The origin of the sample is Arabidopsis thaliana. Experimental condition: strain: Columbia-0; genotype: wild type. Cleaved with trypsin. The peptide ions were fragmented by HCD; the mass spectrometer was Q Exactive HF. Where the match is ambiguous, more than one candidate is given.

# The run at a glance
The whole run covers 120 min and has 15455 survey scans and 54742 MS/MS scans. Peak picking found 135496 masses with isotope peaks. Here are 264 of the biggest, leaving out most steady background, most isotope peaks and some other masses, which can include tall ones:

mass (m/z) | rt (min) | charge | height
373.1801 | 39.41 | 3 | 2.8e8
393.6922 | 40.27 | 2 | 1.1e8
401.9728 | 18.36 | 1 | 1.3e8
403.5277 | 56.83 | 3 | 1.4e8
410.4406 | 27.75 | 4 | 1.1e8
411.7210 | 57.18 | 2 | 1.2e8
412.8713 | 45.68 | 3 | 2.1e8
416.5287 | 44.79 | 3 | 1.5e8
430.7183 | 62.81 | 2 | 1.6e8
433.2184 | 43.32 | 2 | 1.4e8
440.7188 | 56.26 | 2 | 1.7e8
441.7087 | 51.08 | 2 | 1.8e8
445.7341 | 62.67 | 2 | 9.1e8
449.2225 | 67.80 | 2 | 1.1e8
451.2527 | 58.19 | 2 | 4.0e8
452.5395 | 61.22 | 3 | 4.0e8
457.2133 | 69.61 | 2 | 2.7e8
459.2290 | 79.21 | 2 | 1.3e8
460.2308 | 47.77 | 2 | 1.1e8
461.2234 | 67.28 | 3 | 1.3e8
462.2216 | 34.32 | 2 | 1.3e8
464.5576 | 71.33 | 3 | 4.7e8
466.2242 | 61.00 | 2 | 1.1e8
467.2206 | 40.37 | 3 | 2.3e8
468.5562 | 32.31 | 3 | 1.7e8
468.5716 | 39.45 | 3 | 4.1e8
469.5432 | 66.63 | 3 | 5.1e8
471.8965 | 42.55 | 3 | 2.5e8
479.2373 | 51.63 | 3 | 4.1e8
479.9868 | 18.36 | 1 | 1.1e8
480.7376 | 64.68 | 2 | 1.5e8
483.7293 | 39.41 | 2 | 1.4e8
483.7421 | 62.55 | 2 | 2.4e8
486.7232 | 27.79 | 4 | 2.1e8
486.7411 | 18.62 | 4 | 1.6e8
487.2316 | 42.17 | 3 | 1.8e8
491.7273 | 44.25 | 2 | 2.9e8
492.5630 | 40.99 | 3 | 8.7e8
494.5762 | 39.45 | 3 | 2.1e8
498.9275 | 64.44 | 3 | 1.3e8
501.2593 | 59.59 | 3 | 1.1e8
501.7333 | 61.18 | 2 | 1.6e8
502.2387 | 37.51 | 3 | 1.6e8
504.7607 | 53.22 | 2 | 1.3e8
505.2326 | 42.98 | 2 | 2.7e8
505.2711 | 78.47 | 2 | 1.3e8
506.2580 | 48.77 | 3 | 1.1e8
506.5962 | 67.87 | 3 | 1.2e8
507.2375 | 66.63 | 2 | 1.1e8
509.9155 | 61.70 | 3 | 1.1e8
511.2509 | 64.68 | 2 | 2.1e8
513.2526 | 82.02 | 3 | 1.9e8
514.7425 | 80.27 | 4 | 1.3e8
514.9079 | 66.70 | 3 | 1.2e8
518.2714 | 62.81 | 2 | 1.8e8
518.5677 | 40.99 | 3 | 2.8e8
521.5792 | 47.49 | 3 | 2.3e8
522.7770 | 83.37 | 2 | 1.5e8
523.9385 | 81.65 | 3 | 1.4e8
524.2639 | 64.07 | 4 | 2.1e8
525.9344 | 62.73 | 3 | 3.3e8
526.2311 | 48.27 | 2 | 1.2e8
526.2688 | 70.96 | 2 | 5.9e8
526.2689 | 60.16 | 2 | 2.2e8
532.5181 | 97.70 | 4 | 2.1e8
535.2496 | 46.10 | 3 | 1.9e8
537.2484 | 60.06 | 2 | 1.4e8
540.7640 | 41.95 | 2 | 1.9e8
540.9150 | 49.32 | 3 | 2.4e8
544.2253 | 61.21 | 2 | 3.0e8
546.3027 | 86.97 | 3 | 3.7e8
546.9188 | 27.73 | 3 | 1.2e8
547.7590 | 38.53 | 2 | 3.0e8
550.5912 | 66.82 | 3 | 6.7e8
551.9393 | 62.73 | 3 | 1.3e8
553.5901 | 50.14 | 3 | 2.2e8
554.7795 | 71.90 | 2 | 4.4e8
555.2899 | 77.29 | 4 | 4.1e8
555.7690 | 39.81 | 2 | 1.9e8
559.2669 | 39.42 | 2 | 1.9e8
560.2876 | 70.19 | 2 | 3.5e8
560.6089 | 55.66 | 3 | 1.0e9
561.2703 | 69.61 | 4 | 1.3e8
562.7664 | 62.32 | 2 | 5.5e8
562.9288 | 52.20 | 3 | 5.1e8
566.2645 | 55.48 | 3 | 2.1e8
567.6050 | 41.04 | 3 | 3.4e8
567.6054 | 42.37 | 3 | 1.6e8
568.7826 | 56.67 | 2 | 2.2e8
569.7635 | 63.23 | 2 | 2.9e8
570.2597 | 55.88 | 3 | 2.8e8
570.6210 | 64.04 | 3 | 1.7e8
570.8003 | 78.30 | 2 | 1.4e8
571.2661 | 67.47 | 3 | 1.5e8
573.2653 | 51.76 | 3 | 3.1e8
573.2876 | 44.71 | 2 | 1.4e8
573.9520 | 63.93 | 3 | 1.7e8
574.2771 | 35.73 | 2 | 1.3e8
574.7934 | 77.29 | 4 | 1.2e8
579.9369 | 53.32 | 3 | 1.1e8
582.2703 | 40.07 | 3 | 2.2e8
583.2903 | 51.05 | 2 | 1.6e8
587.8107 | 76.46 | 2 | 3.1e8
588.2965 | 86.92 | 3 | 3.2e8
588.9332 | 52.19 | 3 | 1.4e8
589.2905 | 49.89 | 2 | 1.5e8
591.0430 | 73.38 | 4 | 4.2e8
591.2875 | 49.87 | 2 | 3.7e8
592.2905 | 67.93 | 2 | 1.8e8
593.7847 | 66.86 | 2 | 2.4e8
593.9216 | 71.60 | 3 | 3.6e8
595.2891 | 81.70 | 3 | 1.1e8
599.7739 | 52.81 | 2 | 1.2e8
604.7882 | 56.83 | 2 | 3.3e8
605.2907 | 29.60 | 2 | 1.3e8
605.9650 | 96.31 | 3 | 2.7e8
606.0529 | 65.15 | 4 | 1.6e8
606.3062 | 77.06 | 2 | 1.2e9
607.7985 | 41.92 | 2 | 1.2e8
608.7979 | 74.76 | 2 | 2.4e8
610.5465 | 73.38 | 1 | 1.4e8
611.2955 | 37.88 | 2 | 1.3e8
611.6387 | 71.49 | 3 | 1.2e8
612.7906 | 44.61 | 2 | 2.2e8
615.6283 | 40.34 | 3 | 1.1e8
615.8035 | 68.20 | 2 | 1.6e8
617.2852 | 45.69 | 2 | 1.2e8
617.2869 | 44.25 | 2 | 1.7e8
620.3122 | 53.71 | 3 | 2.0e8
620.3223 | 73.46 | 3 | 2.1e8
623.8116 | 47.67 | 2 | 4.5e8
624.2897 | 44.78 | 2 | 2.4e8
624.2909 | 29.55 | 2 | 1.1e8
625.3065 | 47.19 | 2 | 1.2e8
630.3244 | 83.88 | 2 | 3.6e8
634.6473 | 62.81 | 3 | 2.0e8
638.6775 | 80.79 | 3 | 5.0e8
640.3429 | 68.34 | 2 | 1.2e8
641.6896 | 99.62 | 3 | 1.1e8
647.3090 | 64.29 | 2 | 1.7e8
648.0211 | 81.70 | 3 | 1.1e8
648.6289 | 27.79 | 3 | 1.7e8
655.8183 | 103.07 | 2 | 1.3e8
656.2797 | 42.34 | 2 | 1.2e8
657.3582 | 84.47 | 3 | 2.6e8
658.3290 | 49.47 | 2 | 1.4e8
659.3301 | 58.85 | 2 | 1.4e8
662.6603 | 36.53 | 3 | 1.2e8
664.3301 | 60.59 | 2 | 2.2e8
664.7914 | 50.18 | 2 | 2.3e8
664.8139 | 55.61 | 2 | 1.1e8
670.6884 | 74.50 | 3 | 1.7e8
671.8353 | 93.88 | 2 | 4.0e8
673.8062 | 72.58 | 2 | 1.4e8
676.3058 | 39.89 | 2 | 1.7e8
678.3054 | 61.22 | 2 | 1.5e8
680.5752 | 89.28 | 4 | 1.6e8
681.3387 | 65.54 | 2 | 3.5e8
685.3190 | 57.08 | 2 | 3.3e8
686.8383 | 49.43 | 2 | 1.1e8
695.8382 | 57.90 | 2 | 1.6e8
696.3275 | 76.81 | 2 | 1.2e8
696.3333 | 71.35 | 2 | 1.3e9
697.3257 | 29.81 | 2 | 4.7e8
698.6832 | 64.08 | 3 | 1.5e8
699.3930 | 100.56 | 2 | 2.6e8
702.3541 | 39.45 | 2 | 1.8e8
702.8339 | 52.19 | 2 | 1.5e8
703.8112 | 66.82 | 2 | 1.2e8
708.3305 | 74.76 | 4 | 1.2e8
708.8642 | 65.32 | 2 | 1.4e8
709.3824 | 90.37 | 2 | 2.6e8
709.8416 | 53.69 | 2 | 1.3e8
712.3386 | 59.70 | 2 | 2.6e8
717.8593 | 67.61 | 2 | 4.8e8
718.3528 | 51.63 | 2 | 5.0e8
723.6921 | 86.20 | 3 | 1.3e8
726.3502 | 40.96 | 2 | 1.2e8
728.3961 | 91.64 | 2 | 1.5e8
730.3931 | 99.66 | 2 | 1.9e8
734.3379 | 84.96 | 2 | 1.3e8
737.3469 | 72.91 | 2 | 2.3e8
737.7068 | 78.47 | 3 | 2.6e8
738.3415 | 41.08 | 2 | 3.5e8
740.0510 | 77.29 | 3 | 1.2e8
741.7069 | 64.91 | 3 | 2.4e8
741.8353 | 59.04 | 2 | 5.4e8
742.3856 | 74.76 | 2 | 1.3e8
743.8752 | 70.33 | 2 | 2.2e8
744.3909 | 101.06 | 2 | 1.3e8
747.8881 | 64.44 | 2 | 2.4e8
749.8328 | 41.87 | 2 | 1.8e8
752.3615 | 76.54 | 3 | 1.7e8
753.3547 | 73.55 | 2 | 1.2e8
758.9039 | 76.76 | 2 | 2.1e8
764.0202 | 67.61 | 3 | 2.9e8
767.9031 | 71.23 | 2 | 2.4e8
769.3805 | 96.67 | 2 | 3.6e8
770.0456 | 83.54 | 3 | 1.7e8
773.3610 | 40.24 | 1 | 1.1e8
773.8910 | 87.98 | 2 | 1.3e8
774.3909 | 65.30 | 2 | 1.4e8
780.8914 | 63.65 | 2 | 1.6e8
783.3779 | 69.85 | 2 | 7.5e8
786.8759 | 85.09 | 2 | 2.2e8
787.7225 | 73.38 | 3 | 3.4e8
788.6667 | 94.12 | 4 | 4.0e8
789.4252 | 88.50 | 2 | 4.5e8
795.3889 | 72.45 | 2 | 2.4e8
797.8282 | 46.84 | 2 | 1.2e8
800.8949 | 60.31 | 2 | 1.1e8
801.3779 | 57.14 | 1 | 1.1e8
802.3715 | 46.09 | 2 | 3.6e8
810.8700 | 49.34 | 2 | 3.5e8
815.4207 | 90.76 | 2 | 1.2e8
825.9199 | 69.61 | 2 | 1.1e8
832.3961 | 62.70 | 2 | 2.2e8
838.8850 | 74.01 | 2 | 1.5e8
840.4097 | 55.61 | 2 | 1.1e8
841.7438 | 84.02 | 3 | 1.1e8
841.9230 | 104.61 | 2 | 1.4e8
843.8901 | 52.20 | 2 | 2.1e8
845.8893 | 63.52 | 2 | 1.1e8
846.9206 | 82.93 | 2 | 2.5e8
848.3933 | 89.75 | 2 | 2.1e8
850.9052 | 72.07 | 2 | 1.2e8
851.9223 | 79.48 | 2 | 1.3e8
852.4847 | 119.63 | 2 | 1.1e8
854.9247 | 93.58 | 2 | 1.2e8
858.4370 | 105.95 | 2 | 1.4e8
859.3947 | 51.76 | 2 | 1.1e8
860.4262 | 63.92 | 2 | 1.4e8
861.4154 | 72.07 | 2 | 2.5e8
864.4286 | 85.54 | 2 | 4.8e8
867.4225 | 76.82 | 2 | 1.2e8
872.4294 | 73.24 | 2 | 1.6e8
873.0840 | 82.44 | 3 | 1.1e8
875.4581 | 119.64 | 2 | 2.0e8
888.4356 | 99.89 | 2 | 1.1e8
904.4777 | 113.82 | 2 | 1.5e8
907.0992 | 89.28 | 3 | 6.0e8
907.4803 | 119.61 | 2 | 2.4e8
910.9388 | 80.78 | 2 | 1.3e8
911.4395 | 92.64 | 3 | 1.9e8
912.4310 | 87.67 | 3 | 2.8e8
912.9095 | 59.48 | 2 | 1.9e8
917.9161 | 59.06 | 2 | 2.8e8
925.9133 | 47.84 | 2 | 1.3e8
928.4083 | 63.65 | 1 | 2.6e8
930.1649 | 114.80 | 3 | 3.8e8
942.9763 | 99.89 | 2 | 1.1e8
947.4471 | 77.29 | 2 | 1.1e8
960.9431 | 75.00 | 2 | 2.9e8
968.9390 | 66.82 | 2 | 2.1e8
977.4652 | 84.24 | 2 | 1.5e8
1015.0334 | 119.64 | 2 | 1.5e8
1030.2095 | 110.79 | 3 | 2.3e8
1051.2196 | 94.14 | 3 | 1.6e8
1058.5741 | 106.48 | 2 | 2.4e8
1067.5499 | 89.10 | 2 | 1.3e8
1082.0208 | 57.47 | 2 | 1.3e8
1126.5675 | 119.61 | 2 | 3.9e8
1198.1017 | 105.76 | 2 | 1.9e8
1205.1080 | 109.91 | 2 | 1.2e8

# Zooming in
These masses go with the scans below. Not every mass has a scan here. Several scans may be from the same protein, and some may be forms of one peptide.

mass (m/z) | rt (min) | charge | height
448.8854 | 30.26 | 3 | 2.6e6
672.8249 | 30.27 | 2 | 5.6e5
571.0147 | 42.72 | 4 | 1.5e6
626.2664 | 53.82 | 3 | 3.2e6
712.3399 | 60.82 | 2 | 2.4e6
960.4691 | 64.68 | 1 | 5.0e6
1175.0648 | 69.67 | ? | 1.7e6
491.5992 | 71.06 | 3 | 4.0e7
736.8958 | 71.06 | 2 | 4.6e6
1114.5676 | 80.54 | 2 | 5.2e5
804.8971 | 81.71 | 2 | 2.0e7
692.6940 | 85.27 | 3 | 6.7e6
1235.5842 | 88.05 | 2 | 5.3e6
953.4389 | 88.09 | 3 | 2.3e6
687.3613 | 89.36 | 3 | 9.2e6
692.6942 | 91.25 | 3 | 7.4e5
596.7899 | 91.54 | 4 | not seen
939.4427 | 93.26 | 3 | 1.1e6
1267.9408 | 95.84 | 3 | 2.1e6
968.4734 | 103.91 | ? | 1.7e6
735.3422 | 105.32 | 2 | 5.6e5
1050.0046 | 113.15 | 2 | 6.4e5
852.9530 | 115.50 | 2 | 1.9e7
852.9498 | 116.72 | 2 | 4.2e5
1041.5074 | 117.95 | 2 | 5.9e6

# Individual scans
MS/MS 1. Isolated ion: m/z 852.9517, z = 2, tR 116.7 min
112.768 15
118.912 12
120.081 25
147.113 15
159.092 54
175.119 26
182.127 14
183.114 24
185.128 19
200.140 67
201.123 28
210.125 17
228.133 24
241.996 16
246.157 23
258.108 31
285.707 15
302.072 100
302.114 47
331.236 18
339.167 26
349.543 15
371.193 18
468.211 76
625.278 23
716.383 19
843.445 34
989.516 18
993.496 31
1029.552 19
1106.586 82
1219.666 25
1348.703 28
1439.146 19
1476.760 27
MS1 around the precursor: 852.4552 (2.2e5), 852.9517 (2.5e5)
Assigned peaks:
- 175.119: y1 +R
- 246.157: y2 +A
- 716.383: y6
- 993.496: y8 +NY
- 1106.586: y9 +L
- 1219.666: y10 +L
- 1348.703: y11 +E
- 1476.760: y12 +Q
- 228.133: b2 +QV
- 210.125: b2-H2O
- 339.167: b3-NH3
- 468.211: b4-NH3
- 200.140: a2
- 843.445: parent-H2O++
- 185.128: int(IA)
- 258.108: int(QE)
- 371.193: int(QEL)
Match: QVQELLNYVEEIAR at M+1
Assignment confidence: confident
Source protein: AIG1-type G domain-containing protein (AXX17_At4g11120, A0A178UU27)

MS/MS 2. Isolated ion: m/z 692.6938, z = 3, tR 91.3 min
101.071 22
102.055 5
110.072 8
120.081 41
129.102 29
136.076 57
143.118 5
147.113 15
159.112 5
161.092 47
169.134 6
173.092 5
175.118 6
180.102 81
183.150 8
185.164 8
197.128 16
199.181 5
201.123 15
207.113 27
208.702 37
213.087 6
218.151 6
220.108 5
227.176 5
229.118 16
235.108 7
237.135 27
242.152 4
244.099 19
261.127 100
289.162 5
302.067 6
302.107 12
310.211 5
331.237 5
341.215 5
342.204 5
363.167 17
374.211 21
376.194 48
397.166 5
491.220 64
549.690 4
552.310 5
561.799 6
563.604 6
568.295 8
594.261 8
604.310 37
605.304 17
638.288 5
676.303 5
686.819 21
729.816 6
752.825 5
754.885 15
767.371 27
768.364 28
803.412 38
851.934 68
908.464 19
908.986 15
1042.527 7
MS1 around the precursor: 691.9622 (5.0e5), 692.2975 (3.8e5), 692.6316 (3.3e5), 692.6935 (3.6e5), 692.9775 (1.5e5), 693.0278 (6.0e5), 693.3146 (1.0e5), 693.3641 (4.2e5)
Assigned peaks:
- 147.113: y1 +K
- 218.151: y2 +A
- 331.237: y3 +I
- 754.885: y13++
- 803.412: y14++ +P
- 851.934: y15++ +P
- 568.295: y15+++
- 908.464: y16++ +L
- 261.127: b2 +LM[Oxidation]
- 374.211: b3 +L
- 129.102: y1-H2O
- 201.123: y2-NH3
- 197.128: b2-CH4SO
- 310.211: b3-CH4SO
- 101.071: imm(Q)
- 102.055: imm(E)
- 110.072: imm(H)
Match: LM[Oxidation]LPPPQISDHELEEIAK
Assignment confidence: fairly confident
Source protein: Cell division cycle 5-like protein (CDC5, P92948)

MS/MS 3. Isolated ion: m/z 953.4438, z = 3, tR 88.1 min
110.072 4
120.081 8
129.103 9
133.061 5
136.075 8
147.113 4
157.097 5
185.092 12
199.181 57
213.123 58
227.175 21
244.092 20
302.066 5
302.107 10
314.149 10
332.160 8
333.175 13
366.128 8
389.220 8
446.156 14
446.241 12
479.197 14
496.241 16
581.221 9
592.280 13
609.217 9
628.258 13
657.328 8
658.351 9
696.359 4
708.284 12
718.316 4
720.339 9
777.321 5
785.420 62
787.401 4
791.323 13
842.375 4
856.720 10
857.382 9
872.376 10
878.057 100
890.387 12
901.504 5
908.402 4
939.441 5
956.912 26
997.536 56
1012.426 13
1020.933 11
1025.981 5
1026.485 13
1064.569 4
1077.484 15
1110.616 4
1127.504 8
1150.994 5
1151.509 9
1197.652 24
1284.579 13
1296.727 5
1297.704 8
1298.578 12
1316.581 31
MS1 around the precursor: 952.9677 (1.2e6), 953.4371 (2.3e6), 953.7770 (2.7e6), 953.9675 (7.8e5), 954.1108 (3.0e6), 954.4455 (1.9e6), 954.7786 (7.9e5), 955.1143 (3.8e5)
Assigned peaks:
- 147.113: y1 +K
- 333.175: y3 +GE
- 496.241: y4 +Y
- 696.359: y6 +SI
- 939.441: y9 +GGE
- 1127.504: y11 +GM
- 1298.578: y13 +GN
- 718.316: y14++ +H
- 842.375: y16++ +FT
- 956.912: y19++ +GGD
- 1020.933: y20++ +Q
- 1077.484: y21++ +L
- 1150.994: y22++ +M[Oxidation]
- 1316.581: y25++ +PSF
- 878.057: y25+++
- 227.175: b2 +II
- 129.103: y1-H2O
- 1012.426: y20-NH3++
- 1284.579: y25-CH4SO++
- 199.181: a2
- 244.092: int(GGE)
- 314.149: int(PSF-H2O)
- 332.160: int(PSF)
- 479.197: int(PSFM[Oxidation])
- 592.280: int(PSFM[Oxidation]L)
- 720.339: int(PSFM[Oxidation]LQ)
- 110.072: imm(H)
- 120.081: imm(F)
- 136.075: imm(Y)
Match: IIPSFM[Oxidation]LQGGDFTHGNGMGGESIYGEK
Assignment confidence: confident
Source protein: Peptidyl-prolyl cis-trans isomerase CYP20-1 (CYP20-1, Q9SP02)

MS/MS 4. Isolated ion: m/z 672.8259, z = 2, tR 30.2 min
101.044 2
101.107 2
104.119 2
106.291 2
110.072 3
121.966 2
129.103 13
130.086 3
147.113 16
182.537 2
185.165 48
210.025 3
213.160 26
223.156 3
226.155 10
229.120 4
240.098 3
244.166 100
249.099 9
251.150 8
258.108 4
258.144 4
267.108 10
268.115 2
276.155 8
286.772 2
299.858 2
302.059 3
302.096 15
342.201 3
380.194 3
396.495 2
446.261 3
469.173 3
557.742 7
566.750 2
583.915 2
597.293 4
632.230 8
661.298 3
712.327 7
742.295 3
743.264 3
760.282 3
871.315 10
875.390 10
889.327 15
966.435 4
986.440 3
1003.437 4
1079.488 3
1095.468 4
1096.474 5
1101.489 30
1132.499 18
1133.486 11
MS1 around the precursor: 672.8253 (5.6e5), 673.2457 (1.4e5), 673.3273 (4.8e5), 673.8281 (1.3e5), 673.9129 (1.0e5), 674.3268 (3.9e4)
Assigned peaks:
- 147.113: y1 +K
- 244.166: y2 +P
- 597.293: y5 +THD
- 712.327: y6 +D
- 875.390: y7 +Y
- 1003.437: y8 +Q
- 1132.499: y9 +E
- 566.750: y9++
- 213.160: b2 +LV
- 342.201: b3 +E
- 1101.489: b9
- 129.103: y1-H2O
- 130.086: y1-NH3
- 226.155: y2-H2O
- 557.742: y9-H2O++
- 185.165: a2
- 229.120: int(VE)
- 240.098: int(EQ-H2O)
- 258.108: int(EQ)
- 101.107: imm(K)
- 110.072: imm(H)
Match: LVEQYDTHDPK
Assignment confidence: confident
Source protein: Transducin/WD40 repeat-like superfamily protein (At2g38630, Q84J57)

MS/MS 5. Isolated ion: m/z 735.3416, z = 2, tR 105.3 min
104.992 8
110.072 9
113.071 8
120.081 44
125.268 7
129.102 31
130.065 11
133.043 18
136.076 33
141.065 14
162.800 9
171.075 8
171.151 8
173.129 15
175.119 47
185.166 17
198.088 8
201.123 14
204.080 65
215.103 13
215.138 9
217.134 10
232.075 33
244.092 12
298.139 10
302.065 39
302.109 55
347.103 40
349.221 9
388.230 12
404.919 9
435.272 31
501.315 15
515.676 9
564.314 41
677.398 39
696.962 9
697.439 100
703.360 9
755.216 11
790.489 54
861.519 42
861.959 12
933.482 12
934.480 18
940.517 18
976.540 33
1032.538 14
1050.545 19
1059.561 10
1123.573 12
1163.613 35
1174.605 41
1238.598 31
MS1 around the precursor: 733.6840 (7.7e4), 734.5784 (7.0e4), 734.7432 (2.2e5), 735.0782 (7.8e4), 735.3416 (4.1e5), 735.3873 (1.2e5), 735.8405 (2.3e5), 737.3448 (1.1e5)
Assigned peaks:
- 175.119: y1 +R
- 435.272: y3 +FL
- 564.314: y4 +E
- 677.398: y5 +L
- 790.489: y6 +L
- 861.519: y7 +A
- 976.540: y8 +D
- 1123.573: y9 +M[Oxidation]
- 1238.598: y10 +D
- 232.075: b2 +C[Carbamidomethyl]A
- 347.103: b3 +D
- 1174.605: y10-CH4SO
- 133.043: a1
- 204.080: a2
- 120.081: imm(F)
Match: C[Carbamidomethyl]ADM[Oxidation]DALLEFLR
Assignment confidence: confident
Source protein: MATH domain and coiled-coil domain-containing protein At2g01790 (At2g01790, Q9ZUA7)
Likely interfering peptide: ELLDHLETVLVNEPVIVNR (3+, m/z 734.74): y3 388.230, y4 501.315, y6 697.439, y8 940.517, b9 1050.545

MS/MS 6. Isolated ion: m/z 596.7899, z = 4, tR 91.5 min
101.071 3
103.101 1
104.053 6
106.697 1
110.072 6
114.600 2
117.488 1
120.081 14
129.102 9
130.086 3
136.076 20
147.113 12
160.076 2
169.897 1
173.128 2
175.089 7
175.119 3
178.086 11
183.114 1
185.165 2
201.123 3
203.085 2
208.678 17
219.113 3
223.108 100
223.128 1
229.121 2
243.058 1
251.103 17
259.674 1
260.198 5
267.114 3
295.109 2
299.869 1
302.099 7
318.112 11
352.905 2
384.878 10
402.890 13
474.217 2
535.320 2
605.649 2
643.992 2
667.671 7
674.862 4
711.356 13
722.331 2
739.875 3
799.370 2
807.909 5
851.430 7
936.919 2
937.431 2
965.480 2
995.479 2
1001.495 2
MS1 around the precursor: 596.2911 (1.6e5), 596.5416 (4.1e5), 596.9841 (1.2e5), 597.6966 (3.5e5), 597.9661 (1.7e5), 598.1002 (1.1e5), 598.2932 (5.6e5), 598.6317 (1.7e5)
Assigned peaks:
- 147.113: y1 +K
- 260.198: y2 +I
- 535.320: y4 +FQ
- 674.862: y11++
- 807.909: y13++ +HE
- 851.430: y14++ +S
- 605.649: y15+++ +L
- 965.480: y16++ +D
- 643.992: y16+++
- 667.671: y17+++ +A
- 711.356: y18+++ +M
- 251.103: b2 +SY
- 129.102: y1-H2O
- 130.086: y1-NH3
- 223.108: a2
- 173.128: int(LS-CO)
- 175.089: int(MA-CO)
- 183.114: int(LS-H2O)
- 201.123: int(LS)
- 203.085: int(MA)
- 219.113: int(AF)
- 267.114: int(YM-CO)
- 295.109: int(YM)
- 318.112: int(MAD)
- 101.071: imm(Q)
- 104.053: imm(M)
- 110.072: imm(H)
- 120.081: imm(F)
- 136.076: imm(Y)
Match: SYMADLSHEIRENETAFQIK at M+2
Assignment confidence: tentative
Alternative assignments: SYMADLSHEIRENETAFQLK at M+2 [tentative]
Source protein: AIG1-type G domain-containing protein (AXX17_At4g11120, A0A178UU27)

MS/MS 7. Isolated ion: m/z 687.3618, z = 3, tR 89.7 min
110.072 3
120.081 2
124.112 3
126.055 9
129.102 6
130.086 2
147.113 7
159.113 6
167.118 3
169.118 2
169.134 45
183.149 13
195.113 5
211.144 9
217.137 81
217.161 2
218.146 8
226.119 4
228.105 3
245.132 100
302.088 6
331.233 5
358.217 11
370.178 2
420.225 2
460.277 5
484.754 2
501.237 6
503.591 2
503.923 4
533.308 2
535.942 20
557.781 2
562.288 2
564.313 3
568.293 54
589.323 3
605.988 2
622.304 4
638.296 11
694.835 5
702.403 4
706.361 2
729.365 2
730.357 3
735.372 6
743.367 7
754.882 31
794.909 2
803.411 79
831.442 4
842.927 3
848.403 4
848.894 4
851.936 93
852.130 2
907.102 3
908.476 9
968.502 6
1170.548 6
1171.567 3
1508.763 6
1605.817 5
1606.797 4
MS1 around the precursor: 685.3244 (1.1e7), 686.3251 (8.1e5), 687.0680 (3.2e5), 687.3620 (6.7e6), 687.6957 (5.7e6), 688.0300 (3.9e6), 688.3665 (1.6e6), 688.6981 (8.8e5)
Compared with scan 2, this peptide measures about 16.00 Da lighter. Shared peaks include scan 2's y1, y2, y3, y13++, y14++, y15++, y15+++ and y16++. Moved by the same mass: that scan's b2 to 245.132, b3 to 358.217.
Assigned peaks:
- 147.113: y1 +K
- 218.146: y2 +A
- 331.233: y3 +I
- 460.277: y4 +E
- 589.323: y5 +E
- 702.403: y6 +L
- 831.442: y7 +E
- 968.502: y8 +H
- 484.754: y8++
- 1170.548: y10 +SD
- 706.361: y12++ +QI
- 1508.763: y13 +P
- 754.882: y13++
- 1605.817: y14 +P
- 803.411: y14++
- 851.936: y15++ +P
- 568.293: y15+++
- 908.476: y16++ +L
- 605.988: y16+++
- 245.132: b2 +LM
- 358.217: b3 +L
- 129.102: y1-H2O
- 130.086: y1-NH3
- 794.909: y14-NH3++
- 842.927: y15-H2O++
- 217.137: a2
- 167.118: int(PP-CO)
- 183.149: int(LP-CO)
- 195.113: int(PP)
- 211.144: int(LP)
- 226.119: int(PQ)
- 420.225: int(PPPQ)
- 533.308: int(PPPQI)
- 110.072: imm(H)
Match: LMLPPPQISDHELEEIAK
Assignment confidence: confident
Source protein: Cell division cycle 5-like protein (CDC5, P92948)

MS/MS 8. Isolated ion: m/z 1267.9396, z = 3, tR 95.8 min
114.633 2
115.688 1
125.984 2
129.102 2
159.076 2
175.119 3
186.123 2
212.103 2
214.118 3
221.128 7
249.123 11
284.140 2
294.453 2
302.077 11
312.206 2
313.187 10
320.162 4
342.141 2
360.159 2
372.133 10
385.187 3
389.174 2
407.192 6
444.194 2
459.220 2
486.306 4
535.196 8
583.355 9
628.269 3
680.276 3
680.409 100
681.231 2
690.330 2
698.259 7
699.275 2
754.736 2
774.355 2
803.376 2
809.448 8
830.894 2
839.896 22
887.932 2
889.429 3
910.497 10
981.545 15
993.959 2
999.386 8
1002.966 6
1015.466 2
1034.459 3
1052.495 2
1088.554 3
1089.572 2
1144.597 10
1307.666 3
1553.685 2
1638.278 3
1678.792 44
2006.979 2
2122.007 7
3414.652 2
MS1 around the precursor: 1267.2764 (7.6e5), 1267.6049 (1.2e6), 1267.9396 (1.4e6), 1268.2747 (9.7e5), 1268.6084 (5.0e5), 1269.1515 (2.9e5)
Assigned peaks:
- 175.119: y1 +R
- 486.306: y4 +PLT
- 583.355: y5 +P
- 680.409: y6 +P
- 809.448: y7 +E
- 910.497: y8 +T
- 981.545: y9 +A
- 1144.597: y10 +Y
- 1307.666: y11 +Y
- 1678.792: y14 +PNC[Carbamidomethyl]
- 839.896: y14++
- 889.429: y15++ +V
- 249.123: b2 +TF
- 320.162: b3 +A
- 407.192: b4 +S
- 690.330: b6 +PW
- 1034.459: b9 +TNE
- 887.932: b16++
- 2122.007: b19 +FTV
- 186.123: y3-H2O++
- 830.894: y14-H2O++
- 1002.966: b18-H2O++
- 1052.495: b19-H2O++
- 221.128: a2
- 159.076: int(AS)
- 212.103: int(PN)
- 284.140: int(PW)
- 372.133: int(PNC[Carbamidomethyl])
- 385.187: int(PWT)
- 535.196: int(PNC[Carbamidomethyl]Y)
- 628.269: int(PWTNE)
- 698.259: int(PNC[Carbamidomethyl]YY)
Match: TFASPWTNEPAKSEVEFTVPNC[Carbamidomethyl]YYATEPPPLTR at M+2
Assignment confidence: confident
Source protein: Probable NOT transcription complex subunit VIP2 (VIP2, Q9FPW4)

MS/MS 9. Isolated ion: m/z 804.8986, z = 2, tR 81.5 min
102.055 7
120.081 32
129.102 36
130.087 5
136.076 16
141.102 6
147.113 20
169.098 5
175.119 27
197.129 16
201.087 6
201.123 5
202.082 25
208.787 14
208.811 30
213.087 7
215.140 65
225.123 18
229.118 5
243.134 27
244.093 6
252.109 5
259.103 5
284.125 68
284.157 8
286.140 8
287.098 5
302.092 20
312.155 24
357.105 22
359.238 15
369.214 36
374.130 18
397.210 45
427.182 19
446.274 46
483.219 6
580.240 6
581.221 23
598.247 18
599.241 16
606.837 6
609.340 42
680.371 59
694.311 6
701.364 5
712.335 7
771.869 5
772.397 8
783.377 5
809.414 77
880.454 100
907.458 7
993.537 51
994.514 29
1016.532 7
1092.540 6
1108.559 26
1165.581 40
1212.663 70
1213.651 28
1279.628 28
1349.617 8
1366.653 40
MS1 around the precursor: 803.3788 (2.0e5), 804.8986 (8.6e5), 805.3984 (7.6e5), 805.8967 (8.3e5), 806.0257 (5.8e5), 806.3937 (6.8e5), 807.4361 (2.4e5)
Assigned peaks:
- 175.119: y1 +R
- 359.238: y3 +AL
- 446.274: y4 +S
- 609.340: y5 +Y
- 680.371: y6 +A
- 809.414: y7 +E
- 880.454: y8 +A
- 993.537: y9 +L
- 1108.559: y10 +D
- 1165.581: y11 +G
- 1279.628: y12 +N
- 1366.653: y13 +S
- 243.134: b2 +EL
- 1349.617: y13-NH3
- 225.123: b2-H2O
- 312.155: b3-H2O
- 427.182: b4-NH3
- 483.219: b5-H2O
- 598.247: b6-H2O
- 102.055: a1
- 215.140: a2
- 201.087: int(AE)
- 201.123: int(LS)
- 202.082: int(SN)
- 229.118: int(DL)
- 259.103: int(SNG)
- 286.140: int(GDL)
- 287.098: int(NGD)
- 374.130: int(SNGD)
- 136.076: imm(Y)
Match: ELSNGDLAEAYSALR
Assignment confidence: confident
Source protein: MATH domain and coiled-coil domain-containing protein At2g01790 (At2g01790, Q9ZUA7)

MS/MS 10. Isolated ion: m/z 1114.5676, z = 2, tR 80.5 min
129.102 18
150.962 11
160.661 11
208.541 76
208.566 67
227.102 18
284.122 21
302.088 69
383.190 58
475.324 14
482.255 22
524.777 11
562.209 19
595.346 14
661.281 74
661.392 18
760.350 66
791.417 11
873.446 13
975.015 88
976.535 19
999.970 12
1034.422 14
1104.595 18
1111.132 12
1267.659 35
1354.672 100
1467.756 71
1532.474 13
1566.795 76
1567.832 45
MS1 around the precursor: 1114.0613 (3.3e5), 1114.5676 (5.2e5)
Assigned peaks:
- 475.324: y4
- 661.392: y6 +AD
- 976.535: y9 +SVE
- 1104.595: y10 +Q
- 1267.659: y11 +Y
- 1354.672: y12 +S
- 1467.756: y13 +L
- 975.015: y18++
- 562.209: b5
- 661.281: b6 +V
- 760.350: b7 +V
- 873.446: b8 +L
- 129.102: y1-H2O
- 227.102: int(PE)
- 284.122: int(PEG)
- 383.190: int(PEGV)
- 595.346: int(PEGVVL)
Match: YDPEGVVLSYQSVEADSIKK at M+1
Assignment confidence: confident
Source protein: Mediator of RNA polymerase II transcription subunit 14 (MED14, Q9SR02)

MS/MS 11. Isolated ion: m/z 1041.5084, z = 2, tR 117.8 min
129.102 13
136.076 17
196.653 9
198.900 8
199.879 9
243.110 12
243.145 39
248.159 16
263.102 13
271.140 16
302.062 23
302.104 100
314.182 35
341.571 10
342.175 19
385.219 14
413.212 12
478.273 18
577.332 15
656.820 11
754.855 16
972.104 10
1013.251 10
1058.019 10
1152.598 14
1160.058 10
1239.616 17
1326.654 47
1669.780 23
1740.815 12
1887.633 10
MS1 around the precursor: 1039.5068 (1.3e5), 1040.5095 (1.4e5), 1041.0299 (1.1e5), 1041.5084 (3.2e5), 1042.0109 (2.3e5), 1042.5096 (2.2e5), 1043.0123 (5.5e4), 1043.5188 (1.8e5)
Assigned peaks:
- 248.159: y2 +TK
- 478.273: y4 +MV
- 577.332: y5 +V
- 1152.598: y10
- 1239.616: y11 +S
- 1326.654: y12 +S
- 1669.780: y15 +DDL
- 1740.815: y16 +A
- 271.140: b4
- 342.175: b5 +A
- 413.212: b6 +A
- 129.102: y1-H2O
- 243.145: a4
- 314.182: a5
- 385.219: a6
Match: GGGVAADDLSSDLAEFVMVTK
Assignment confidence: fairly confident
Source protein: AIG1-type G domain-containing protein (AXX17_At4g11120, A0A178UU27)

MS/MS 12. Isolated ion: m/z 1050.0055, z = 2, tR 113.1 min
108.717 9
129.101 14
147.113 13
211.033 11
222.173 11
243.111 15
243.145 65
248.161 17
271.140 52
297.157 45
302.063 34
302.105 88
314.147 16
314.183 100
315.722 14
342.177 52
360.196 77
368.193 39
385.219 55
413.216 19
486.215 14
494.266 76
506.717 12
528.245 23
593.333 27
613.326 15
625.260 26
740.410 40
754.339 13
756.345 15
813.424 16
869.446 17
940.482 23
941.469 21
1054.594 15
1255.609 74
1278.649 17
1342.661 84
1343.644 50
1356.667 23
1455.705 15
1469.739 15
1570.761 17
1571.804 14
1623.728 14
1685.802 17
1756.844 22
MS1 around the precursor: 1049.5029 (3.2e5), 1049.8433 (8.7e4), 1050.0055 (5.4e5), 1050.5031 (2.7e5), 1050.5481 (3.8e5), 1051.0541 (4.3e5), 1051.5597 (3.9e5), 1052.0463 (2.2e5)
Assigned peaks:
- 147.113: y1 +K
- 248.161: y2 +T
- 494.266: y4 +M[Oxidation]V
- 593.333: y5 +V
- 740.410: y6 +F
- 869.446: y7 +E
- 940.482: y8 +A
- 1342.661: y12
- 1570.761: y14 +DL
- 1685.802: y15 +D
- 1756.844: y16 +A
- 271.140: b4
- 342.177: b5 +A
- 413.216: b6 +A
- 528.245: b7 +D
- 129.101: y1-H2O
- 625.260: b8-H2O
- 243.145: a4
- 314.183: a5
- 385.219: a6
Match: GGGVAADDLSSDLAEFVM[Oxidation]VTK at M+1
Assignment confidence: confident
Source protein: AIG1-type G domain-containing protein (AXX17_At4g11120, A0A178UU27)

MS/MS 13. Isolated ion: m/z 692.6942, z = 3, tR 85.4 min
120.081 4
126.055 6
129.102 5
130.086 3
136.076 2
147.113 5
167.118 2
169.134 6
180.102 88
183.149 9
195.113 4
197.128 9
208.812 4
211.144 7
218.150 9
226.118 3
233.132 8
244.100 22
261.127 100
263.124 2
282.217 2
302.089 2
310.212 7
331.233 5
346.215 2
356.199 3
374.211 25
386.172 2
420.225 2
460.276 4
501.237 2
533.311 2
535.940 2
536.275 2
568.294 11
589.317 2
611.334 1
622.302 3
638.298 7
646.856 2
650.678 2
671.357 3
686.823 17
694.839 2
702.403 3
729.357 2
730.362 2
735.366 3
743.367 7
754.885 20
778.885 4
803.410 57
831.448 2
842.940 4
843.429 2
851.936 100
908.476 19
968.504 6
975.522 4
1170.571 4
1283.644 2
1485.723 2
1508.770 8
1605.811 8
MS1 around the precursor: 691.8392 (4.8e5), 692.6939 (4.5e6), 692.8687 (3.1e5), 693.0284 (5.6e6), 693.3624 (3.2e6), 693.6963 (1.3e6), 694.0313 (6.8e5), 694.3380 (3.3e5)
The same precursor as scan 2, but 6 min earlier. The peaks in common include scan 2's y1, y2, y3, y13++, y14++, y15++, y15+++ and y16++.
Assigned peaks:
- 147.113: y1 +K
- 218.150: y2 +A
- 331.233: y3 +I
- 460.276: y4 +E
- 589.317: y5 +E
- 702.403: y6 +L
- 831.448: y7 +E
- 968.504: y8 +H
- 1170.571: y10 +SD
- 1283.644: y11 +I
- 1508.770: y13 +PQ
- 754.885: y13++
- 1605.811: y14 +P
- 803.410: y14++
- 851.936: y15++ +P
- 568.294: y15+++
- 908.476: y16++ +L
- 261.127: b2 +LM[Oxidation]
- 374.211: b3 +L
- 129.102: y1-H2O
- 130.086: y1-NH3
- 843.429: y15-NH3++
- 197.128: b2-CH4SO
- 310.212: b3-CH4SO
- 356.199: b3-H2O
- 233.132: a2
- 346.215: a3
- 671.357: parent-CH4SO+++
- 167.118: int(PP-CO)
- 183.149: int(LP-CO)
- 195.113: int(PP)
- 211.144: int(LP)
- 226.118: int(PQ)
- 420.225: int(PPPQ)
- 533.311: int(PPPQI)
Match: LM[Oxidation]LPPPQISDHELEEIAK
Assignment confidence: confident
Source protein: Cell division cycle 5-like protein (CDC5, P92948)

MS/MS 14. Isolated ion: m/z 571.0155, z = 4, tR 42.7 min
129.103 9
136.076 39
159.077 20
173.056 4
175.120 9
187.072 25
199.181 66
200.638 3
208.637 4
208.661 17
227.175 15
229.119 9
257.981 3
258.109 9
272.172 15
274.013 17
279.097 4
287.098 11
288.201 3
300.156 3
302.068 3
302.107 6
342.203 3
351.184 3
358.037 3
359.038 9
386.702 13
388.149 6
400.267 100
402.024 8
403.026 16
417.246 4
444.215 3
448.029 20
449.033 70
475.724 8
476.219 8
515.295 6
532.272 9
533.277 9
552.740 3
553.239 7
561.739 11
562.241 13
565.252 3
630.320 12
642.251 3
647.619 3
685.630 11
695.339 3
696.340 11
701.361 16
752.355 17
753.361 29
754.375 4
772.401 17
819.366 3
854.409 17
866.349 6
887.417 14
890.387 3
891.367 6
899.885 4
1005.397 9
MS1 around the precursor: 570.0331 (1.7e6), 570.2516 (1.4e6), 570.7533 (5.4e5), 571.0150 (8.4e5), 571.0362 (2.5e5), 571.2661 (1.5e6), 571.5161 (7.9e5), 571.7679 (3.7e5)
Assigned peaks:
- 400.267: y3 +PRK
- 200.638: y3++
- 515.295: y4 +D
- 630.320: y5 +D
- 701.361: y6 +A
- 351.184: y6++
- 772.401: y7 +A
- 386.702: y7++
- 887.417: y8 +D
- 444.215: y8++
- 819.366: y14++
- 685.630: y18+++
- 227.175: b2 +LL
- 342.203: b3 +D
- 129.103: y1-H2O
- 890.387: y15-H2O++
- 199.181: a2
- 159.077: int(DA-CO)
- 187.072: int(DA)
- 229.119: int(LD)
- 258.109: int(DAA)
- 279.097: int(YD)
- 300.156: int(LDA)
- 136.076: imm(Y)
Match: LLDAAC[Carbamidomethyl]TKDENYDAADDPRK
Assignment confidence: fairly confident
Source protein: Cell division cycle 5-like protein (CDC5, P92948)

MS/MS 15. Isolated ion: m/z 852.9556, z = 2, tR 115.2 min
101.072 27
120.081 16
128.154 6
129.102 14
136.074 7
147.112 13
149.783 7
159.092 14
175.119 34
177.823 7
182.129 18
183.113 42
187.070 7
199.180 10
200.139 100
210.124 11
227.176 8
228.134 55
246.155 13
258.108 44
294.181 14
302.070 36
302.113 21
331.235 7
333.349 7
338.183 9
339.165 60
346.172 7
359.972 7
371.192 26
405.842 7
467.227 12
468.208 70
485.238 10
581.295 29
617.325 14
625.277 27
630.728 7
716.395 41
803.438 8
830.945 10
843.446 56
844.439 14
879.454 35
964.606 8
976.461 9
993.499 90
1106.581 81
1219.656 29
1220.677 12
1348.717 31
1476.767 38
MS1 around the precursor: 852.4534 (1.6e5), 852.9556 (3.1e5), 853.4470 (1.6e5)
Assigned peaks:
- 175.119: y1 +R
- 246.155: y2 +A
- 617.325: y5 +EEI
- 716.395: y6 +V
- 879.454: y7 +Y
- 993.499: y8 +N
- 1106.581: y9 +L
- 1219.656: y10 +L
- 1348.717: y11 +E
- 1476.767: y12 +Q
- 228.134: b2 +QV
- 485.238: b4 +QE
- 976.461: y8-NH3
- 210.124: b2-H2O
- 338.183: b3-H2O
- 339.165: b3-NH3
- 467.227: b4-H2O
- 468.208: b4-NH3
- 581.295: b5-NH3
- 101.072: a1
- 200.139: a2
- 843.446: parent-H2O++
- 199.180: int(LL-CO)
- 227.176: int(LL)
- 258.108: int(QE)
- 371.192: int(QEL)
- 136.074: imm(Y)
Match: QVQELLNYVEEIAR at M+1
Assignment confidence: confident
Source protein: AIG1-type G domain-containing protein (AXX17_At4g11120, A0A178UU27)

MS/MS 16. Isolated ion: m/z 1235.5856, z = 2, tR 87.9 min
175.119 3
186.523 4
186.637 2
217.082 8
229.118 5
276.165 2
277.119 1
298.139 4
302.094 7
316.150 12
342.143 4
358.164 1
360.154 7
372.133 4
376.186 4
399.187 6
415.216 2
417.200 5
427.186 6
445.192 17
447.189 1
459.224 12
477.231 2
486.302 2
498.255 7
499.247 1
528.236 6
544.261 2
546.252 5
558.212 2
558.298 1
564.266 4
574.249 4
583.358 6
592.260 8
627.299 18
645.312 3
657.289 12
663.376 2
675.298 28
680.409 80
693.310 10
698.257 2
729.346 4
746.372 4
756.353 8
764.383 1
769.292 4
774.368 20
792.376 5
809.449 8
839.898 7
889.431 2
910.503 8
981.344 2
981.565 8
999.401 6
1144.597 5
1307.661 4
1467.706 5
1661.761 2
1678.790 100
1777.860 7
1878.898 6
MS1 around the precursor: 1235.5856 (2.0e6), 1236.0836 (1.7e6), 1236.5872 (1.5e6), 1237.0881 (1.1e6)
Assigned peaks:
- 175.119: y1 +R
- 276.165: y2 +T
- 486.302: y4 +PL
- 583.358: y5 +P
- 680.409: y6 +P
- 809.449: y7 +E
- 910.503: y8 +T
- 1144.597: y10 +YA
- 1307.661: y11 +Y
- 1467.706: y12 +C[Carbamidomethyl]
- 1678.790: y14 +PN
- 839.898: y14++
- 1777.860: y15 +V
- 1878.898: y16 +T
- 217.082: b2 +SE
- 316.150: b3 +V
- 445.192: b4 +E
- 592.260: b5 +F
- 693.310: b6 +T
- 792.376: b7 +V
- 889.431: b8 +P
- 663.376: y6-NH3
- 1661.761: y14-NH3
- 298.139: b3-H2O
- 427.186: b4-H2O
- 574.249: b5-H2O
- 675.298: b6-H2O
- 774.368: b7-H2O
- 417.200: a4
- 564.266: a5
- 764.383: a7
- 229.118: int(EV)
- 277.119: int(EF)
- 372.133: int(PNC[Carbamidomethyl])
- 376.186: int(VEF)
- 399.187: int(ATEP)
- 477.231: int(VEFT)
- 698.257: int(PNC[Carbamidomethyl]YY)
- 769.292: int(PNC[Carbamidomethyl]YYA)
Match: SEVEFTVPNC[Carbamidomethyl]YYATEPPPLTR
Assignment confidence: confident
Source protein: Probable NOT transcription complex subunit VIP2 (VIP2, Q9FPW4)

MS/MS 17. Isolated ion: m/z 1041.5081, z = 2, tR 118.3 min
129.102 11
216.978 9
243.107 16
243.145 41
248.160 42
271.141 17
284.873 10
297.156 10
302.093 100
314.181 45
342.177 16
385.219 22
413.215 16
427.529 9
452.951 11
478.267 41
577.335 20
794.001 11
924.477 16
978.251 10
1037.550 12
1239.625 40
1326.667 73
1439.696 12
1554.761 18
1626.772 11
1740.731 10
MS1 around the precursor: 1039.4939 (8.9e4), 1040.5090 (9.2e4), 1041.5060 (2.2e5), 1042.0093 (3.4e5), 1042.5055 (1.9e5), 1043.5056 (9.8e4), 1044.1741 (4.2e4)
The same precursor as scan 11. Recurring here: scan 11's b4, b5, b6, y2, y4, y5, y11 and y12.
Assigned peaks:
- 248.160: y2 +TK
- 478.267: y4 +MV
- 577.335: y5 +V
- 924.477: y8 +AEF
- 1037.550: y9 +L
- 1239.625: y11 +SD
- 1326.667: y12 +S
- 1554.761: y14 +DL
- 271.141: b4
- 342.177: b5 +A
- 413.215: b6 +A
- 129.102: y1-H2O
- 243.145: a4
- 314.181: a5
- 385.219: a6
Match: GGGVAADDLSSDLAEFVMVTK
Assignment confidence: confident
Source protein: AIG1-type G domain-containing protein (AXX17_At4g11120, A0A178UU27)

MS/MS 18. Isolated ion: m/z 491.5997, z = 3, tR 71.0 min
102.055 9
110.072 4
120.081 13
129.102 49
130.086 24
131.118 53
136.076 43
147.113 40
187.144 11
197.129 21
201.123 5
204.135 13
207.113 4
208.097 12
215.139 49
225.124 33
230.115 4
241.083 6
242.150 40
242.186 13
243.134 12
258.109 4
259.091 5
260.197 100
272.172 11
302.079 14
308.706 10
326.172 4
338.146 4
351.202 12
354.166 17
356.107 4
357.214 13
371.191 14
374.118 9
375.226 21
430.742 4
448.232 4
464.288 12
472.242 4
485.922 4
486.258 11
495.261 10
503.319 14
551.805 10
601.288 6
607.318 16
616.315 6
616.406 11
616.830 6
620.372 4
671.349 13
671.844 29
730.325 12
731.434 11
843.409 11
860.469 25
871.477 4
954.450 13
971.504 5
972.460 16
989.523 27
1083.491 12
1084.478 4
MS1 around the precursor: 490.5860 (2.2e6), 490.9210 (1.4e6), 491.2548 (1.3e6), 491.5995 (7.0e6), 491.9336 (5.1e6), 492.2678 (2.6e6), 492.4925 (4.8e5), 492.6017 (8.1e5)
Assigned peaks:
- 147.113: y1 +K
- 260.197: y2 +L
- 375.226: y3 +D
- 503.319: y4 +K
- 616.406: y5 +L
- 308.706: y5++
- 731.434: y6 +D
- 860.469: y7 +E
- 430.742: y7++
- 989.523: y8 +E
- 495.261: y8++
- 551.805: y9++ +I
- 616.315: y10++ +E
- 242.150: b2 +LQ
- 371.191: b3 +E
- 129.102: y1-H2O
- 130.086: y1-NH3
- 242.186: y2-H2O
- 357.214: y3-H2O
- 971.504: y8-H2O
- 486.258: y8-H2O++
- 607.318: y10-H2O++
- 671.349: y11-H2O++
- 671.844: y11-NH3++
- 225.124: b2-NH3
- 354.166: b3-NH3
- 485.922: parent-NH3+++
- 215.139: int(EI-CO)
- 230.115: int(QE-CO)
- 241.083: int(EE-H2O)
- 243.134: int(EI)
- 258.109: int(QE)
- 259.091: int(EE)
- 356.107: int(EED-H2O)
- 374.118: int(EED)
- 472.242: int(DLKD)
- 102.055: imm(E)
Match: LQEIEEDLKDLK
Assignment confidence: confident
Source protein: MATH domain and coiled-coil domain-containing protein At2g01790 (At2g01790, Q9ZUA7) (or a close relative)

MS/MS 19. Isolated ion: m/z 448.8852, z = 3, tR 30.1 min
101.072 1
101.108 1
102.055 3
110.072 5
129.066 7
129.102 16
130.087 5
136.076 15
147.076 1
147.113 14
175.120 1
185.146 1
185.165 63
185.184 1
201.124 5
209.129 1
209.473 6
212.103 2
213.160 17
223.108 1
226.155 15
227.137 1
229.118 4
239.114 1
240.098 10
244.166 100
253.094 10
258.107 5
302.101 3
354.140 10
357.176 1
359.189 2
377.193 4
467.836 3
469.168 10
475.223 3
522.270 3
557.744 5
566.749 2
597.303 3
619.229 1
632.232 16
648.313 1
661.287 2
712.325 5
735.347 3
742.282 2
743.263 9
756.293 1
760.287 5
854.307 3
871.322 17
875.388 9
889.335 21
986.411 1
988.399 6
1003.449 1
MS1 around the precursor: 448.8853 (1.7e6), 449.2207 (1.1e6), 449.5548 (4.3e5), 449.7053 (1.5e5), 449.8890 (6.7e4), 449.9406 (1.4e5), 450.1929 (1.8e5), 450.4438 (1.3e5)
Same neutral mass as scan 4, at another charge and at about the same time. The peaks in common include that scan's b2, y1, y2, y5, y6, y7, y8 and y9++.
Assigned peaks:
- 147.113: y1 +K
- 244.166: y2 +P
- 359.189: y3 +D
- 597.303: y5 +TH
- 712.325: y6 +D
- 875.388: y7 +Y
- 1003.449: y8 +Q
- 566.749: y9++ +E
- 213.160: b2 +LV
- 129.102: y1-H2O
- 130.087: y1-NH3
- 226.155: y2-H2O
- 227.137: y2-NH3
- 557.744: y9-H2O++
- 185.165: a2
- 201.124: int(VE-CO)
- 229.118: int(VE)
- 239.114: int(TH)
- 240.098: int(EQ-H2O)
- 253.094: int(HD)
- 258.107: int(EQ)
- 354.140: int(DTH)
- 357.176: int(VEQ)
- 469.168: int(DTHD)
- 101.072: imm(Q)
- 101.108: imm(K)
- 102.055: imm(E)
- 110.072: imm(H)
- 136.076: imm(Y)
Match: LVEQYDTHDPK
Assignment confidence: confident
Source protein: Transducin/WD40 repeat-like superfamily protein (At2g38630, Q84J57)

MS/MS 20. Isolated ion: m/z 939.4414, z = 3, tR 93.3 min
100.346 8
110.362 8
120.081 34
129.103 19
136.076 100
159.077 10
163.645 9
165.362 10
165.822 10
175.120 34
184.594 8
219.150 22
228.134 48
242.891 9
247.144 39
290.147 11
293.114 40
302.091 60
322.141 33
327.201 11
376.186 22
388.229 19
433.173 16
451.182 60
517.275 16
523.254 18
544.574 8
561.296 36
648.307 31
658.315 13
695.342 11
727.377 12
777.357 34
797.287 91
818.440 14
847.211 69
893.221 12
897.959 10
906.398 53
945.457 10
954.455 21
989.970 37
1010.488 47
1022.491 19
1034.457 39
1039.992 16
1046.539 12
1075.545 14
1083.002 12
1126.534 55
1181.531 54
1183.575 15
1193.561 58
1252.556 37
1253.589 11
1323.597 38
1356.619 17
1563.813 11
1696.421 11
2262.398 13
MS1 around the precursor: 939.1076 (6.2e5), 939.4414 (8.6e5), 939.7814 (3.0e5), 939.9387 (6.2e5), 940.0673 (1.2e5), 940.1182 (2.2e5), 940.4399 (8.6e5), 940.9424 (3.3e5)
Assigned peaks:
- 175.120: y1 +R
- 388.229: y3 +NV
- 517.275: y4 +E
- 648.307: y5 +M
- 777.357: y6 +E
- 906.398: y7 +E
- 1034.457: y8 +Q
- 1181.531: y9 +F
- 1252.556: y10 +A
- 1323.597: y11 +A
- 954.455: y17++
- 989.970: y18++ +A
- 1083.002: y20++ +SV
- 1126.534: y21++ +S
- 159.077: b2 +SA
- 322.141: b3 +Y
- 451.182: b4 +E
- 945.457: y17-H2O++
- 433.173: b4-H2O
- 228.134: int(VAG)
- 290.147: int(AAF)
- 293.114: int(YE)
- 120.081: imm(F)
- 136.076: imm(Y)
Match: SAYELSSVAGNADKVAAFQEEMENVR at M+1
Assignment confidence: confident
Source protein: Cell division cycle 5-like protein (CDC5, P92948)

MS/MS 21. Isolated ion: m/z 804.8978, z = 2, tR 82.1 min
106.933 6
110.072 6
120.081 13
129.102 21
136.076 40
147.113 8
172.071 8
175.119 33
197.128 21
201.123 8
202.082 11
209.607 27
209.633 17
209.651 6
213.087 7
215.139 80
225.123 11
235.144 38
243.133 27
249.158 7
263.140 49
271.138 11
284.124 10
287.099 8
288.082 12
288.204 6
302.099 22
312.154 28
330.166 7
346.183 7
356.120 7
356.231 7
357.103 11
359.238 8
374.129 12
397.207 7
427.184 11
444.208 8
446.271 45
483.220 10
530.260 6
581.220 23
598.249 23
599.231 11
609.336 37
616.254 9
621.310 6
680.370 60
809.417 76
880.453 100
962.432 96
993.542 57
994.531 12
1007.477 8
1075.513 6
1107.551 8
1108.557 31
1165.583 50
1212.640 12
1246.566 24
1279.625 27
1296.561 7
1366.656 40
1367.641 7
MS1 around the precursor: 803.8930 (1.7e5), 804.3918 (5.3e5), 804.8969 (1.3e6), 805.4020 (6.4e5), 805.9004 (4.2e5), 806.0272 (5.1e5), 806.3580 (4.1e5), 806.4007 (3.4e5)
The same precursor as scan 9. The peaks in common include that scan's y6, y7, y8, y9, y10, y11, y12 and y13.
Assigned peaks:
- 175.119: y1 +R
- 288.204: y2 +L
- 359.238: y3 +A
- 446.271: y4 +S
- 609.336: y5 +Y
- 680.370: y6 +A
- 809.417: y7 +E
- 880.453: y8 +A
- 993.542: y9 +L
- 1108.557: y10 +D
- 1165.583: y11 +G
- 1279.625: y12 +N
- 1366.656: y13 +S
- 243.133: b2 +EL
- 330.166: b3 +S
- 444.208: b4 +N
- 616.254: b6 +GD
- 225.123: b2-H2O
- 312.154: b3-H2O
- 427.184: b4-NH3
- 483.220: b5-H2O
- 598.249: b6-H2O
- 599.231: b6-NH3
- 215.139: a2
- 172.071: int(NG)
- 201.123: int(LS)
- 202.082: int(SN)
- 287.099: int(NGD)
- 374.129: int(SNGD)
- 136.076: imm(Y)
Match: ELSNGDLAEAYSALR
Assignment confidence: confident
Source protein: MATH domain and coiled-coil domain-containing protein At2g01790 (At2g01790, Q9ZUA7)

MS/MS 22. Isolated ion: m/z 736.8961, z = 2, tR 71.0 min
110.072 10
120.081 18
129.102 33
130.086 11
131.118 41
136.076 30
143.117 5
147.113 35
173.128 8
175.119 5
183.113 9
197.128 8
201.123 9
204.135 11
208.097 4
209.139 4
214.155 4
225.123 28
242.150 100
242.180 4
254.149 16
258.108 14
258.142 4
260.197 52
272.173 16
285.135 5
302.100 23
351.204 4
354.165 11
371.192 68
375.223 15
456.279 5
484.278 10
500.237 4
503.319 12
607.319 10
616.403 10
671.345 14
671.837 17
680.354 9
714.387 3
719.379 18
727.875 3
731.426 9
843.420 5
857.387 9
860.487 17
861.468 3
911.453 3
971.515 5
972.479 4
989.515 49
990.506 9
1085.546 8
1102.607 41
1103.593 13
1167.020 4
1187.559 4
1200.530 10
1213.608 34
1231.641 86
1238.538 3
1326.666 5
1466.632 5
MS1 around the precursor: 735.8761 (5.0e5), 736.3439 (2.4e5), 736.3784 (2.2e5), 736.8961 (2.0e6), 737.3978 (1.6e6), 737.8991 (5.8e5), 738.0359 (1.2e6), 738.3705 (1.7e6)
Same neutral mass as scan 18, in a different charge state and at about the same time. Recurring here: scan 18's b3, y1, y2, y3, y4, y5, y6 and y8.
Assigned peaks:
- 147.113: y1 +K
- 260.197: y2 +L
- 375.223: y3 +D
- 503.319: y4 +K
- 616.403: y5 +L
- 731.426: y6 +D
- 989.515: y8 +EE
- 1102.607: y9 +I
- 1231.641: y10 +E
- 680.354: y11++ +Q
- 242.150: b2 +LQ
- 371.192: b3 +E
- 484.278: b4 +I
- 857.387: b7 +EED
- 129.102: y1-H2O
- 130.086: y1-NH3
- 607.319: y10-H2O++
- 671.345: y11-H2O++
- 671.837: y11-NH3++
- 225.123: b2-NH3
- 354.165: b3-NH3
- 214.155: a2
- 456.279: a4
- 258.108: int(QE)
- 500.237: int(QEIE)
Match: LQEIEEDLKDLK
Assignment confidence: confident
Source protein: MATH domain and coiled-coil domain-containing protein At2g01790 (At2g01790, Q9ZUA7) (or a close relative)

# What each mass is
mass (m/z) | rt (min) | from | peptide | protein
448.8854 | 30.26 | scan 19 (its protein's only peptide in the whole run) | LVEQYDTHDPK | Transducin/WD40 repeat-like superfamily protein (Q84J57) (rests on one peptide)
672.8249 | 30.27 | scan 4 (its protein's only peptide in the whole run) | LVEQYDTHDPK | Transducin/WD40 repeat-like superfamily protein (Q84J57) (rests on one peptide)
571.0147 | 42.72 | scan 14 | LLDAAC[Carbamidomethyl]TKDENYDAADDPRK | CDC5
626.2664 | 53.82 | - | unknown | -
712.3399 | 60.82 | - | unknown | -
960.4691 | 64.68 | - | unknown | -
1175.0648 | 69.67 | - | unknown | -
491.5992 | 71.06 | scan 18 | LQEIEEDLKDLK | At2g01790 (or a close relative)
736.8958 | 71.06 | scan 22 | LQEIEEDLKDLK | At2g01790 (or a close relative)
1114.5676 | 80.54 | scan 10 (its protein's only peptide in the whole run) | YDPEGVVLSYQSVEADSIKK at M+1 | MED14 (rests on one peptide)
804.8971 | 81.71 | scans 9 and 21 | ELSNGDLAEAYSALR | At2g01790
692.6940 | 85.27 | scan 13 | LM[Oxidation]LPPPQISDHELEEIAK | CDC5
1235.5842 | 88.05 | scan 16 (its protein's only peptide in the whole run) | SEVEFTVPNC[Carbamidomethyl]YYATEPPPLTR | VIP2 (rests on one peptide)
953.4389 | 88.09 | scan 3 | IIPSFM[Oxidation]LQGGDFTHGNGMGGESIYGEK | CYP20-1
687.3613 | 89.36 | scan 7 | LMLPPPQISDHELEEIAK | CDC5
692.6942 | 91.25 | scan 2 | LM[Oxidation]LPPPQISDHELEEIAK | CDC5
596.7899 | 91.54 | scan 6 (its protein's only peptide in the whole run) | SYMADLSHEIRENETAFQIK at M+2 (I or L uncertain) | AIG1-type G domain-containing protein (A0A178UU27) (rests on one peptide)
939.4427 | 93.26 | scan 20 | SAYELSSVAGNADKVAAFQEEMENVR at M+1 | CDC5
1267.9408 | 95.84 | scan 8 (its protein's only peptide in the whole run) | TFASPWTNEPAKSEVEFTVPNC[Carbamidomethyl]YYATEPPPLTR at M+2 | VIP2 (rests on one peptide)
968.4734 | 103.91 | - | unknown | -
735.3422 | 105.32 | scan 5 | C[Carbamidomethyl]ADM[Oxidation]DALLEFLR | At2g01790
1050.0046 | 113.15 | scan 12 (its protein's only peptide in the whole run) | GGGVAADDLSSDLAEFVM[Oxidation]VTK at M+1 | AIG1-type G domain-containing protein (A0A178UU27) (rests on one peptide)
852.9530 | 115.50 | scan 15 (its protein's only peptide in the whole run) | QVQELLNYVEEIAR at M+1 | AIG1-type G domain-containing protein (A0A178UU27) (rests on one peptide)
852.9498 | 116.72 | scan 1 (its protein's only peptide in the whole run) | QVQELLNYVEEIAR at M+1 | AIG1-type G domain-containing protein (A0A178UU27) (rests on one peptide)
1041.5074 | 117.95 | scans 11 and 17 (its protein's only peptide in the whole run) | GGGVAADDLSSDLAEFVMVTK | AIG1-type G domain-containing protein (A0A178UU27) (rests on one peptide)

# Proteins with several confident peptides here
- Scans 1, 6, 11, 12, 15 and 17: 3 peptides of AIG1-type G domain-containing protein (AXX17_At4g11120, A0A178UU27). These scans cover residues 2-22, 255-268 and 273-292 of its 426 residues.
- Scans 2, 7, 13, 14 and 20: 3 peptides of Cell division cycle 5-like protein (CDC5, P92948). These scans cover residues 102-121, 295-312 and 676-701 of its 844 residues.
- Scans 5, 9, 18, 21 and 22: 3 peptides of MATH domain and coiled-coil domain-containing protein At2g01790 (At2g01790, Q9ZUA7). These scans cover residues 206-220, 244-255 and 258-269 of its 269 residues. 1 of the peptides could also come from a close relative.
- Scans 8 and 16: 2 peptides of Probable NOT transcription complex subunit VIP2 (VIP2, Q9FPW4). These scans cover residues 486-518 of its 614 residues.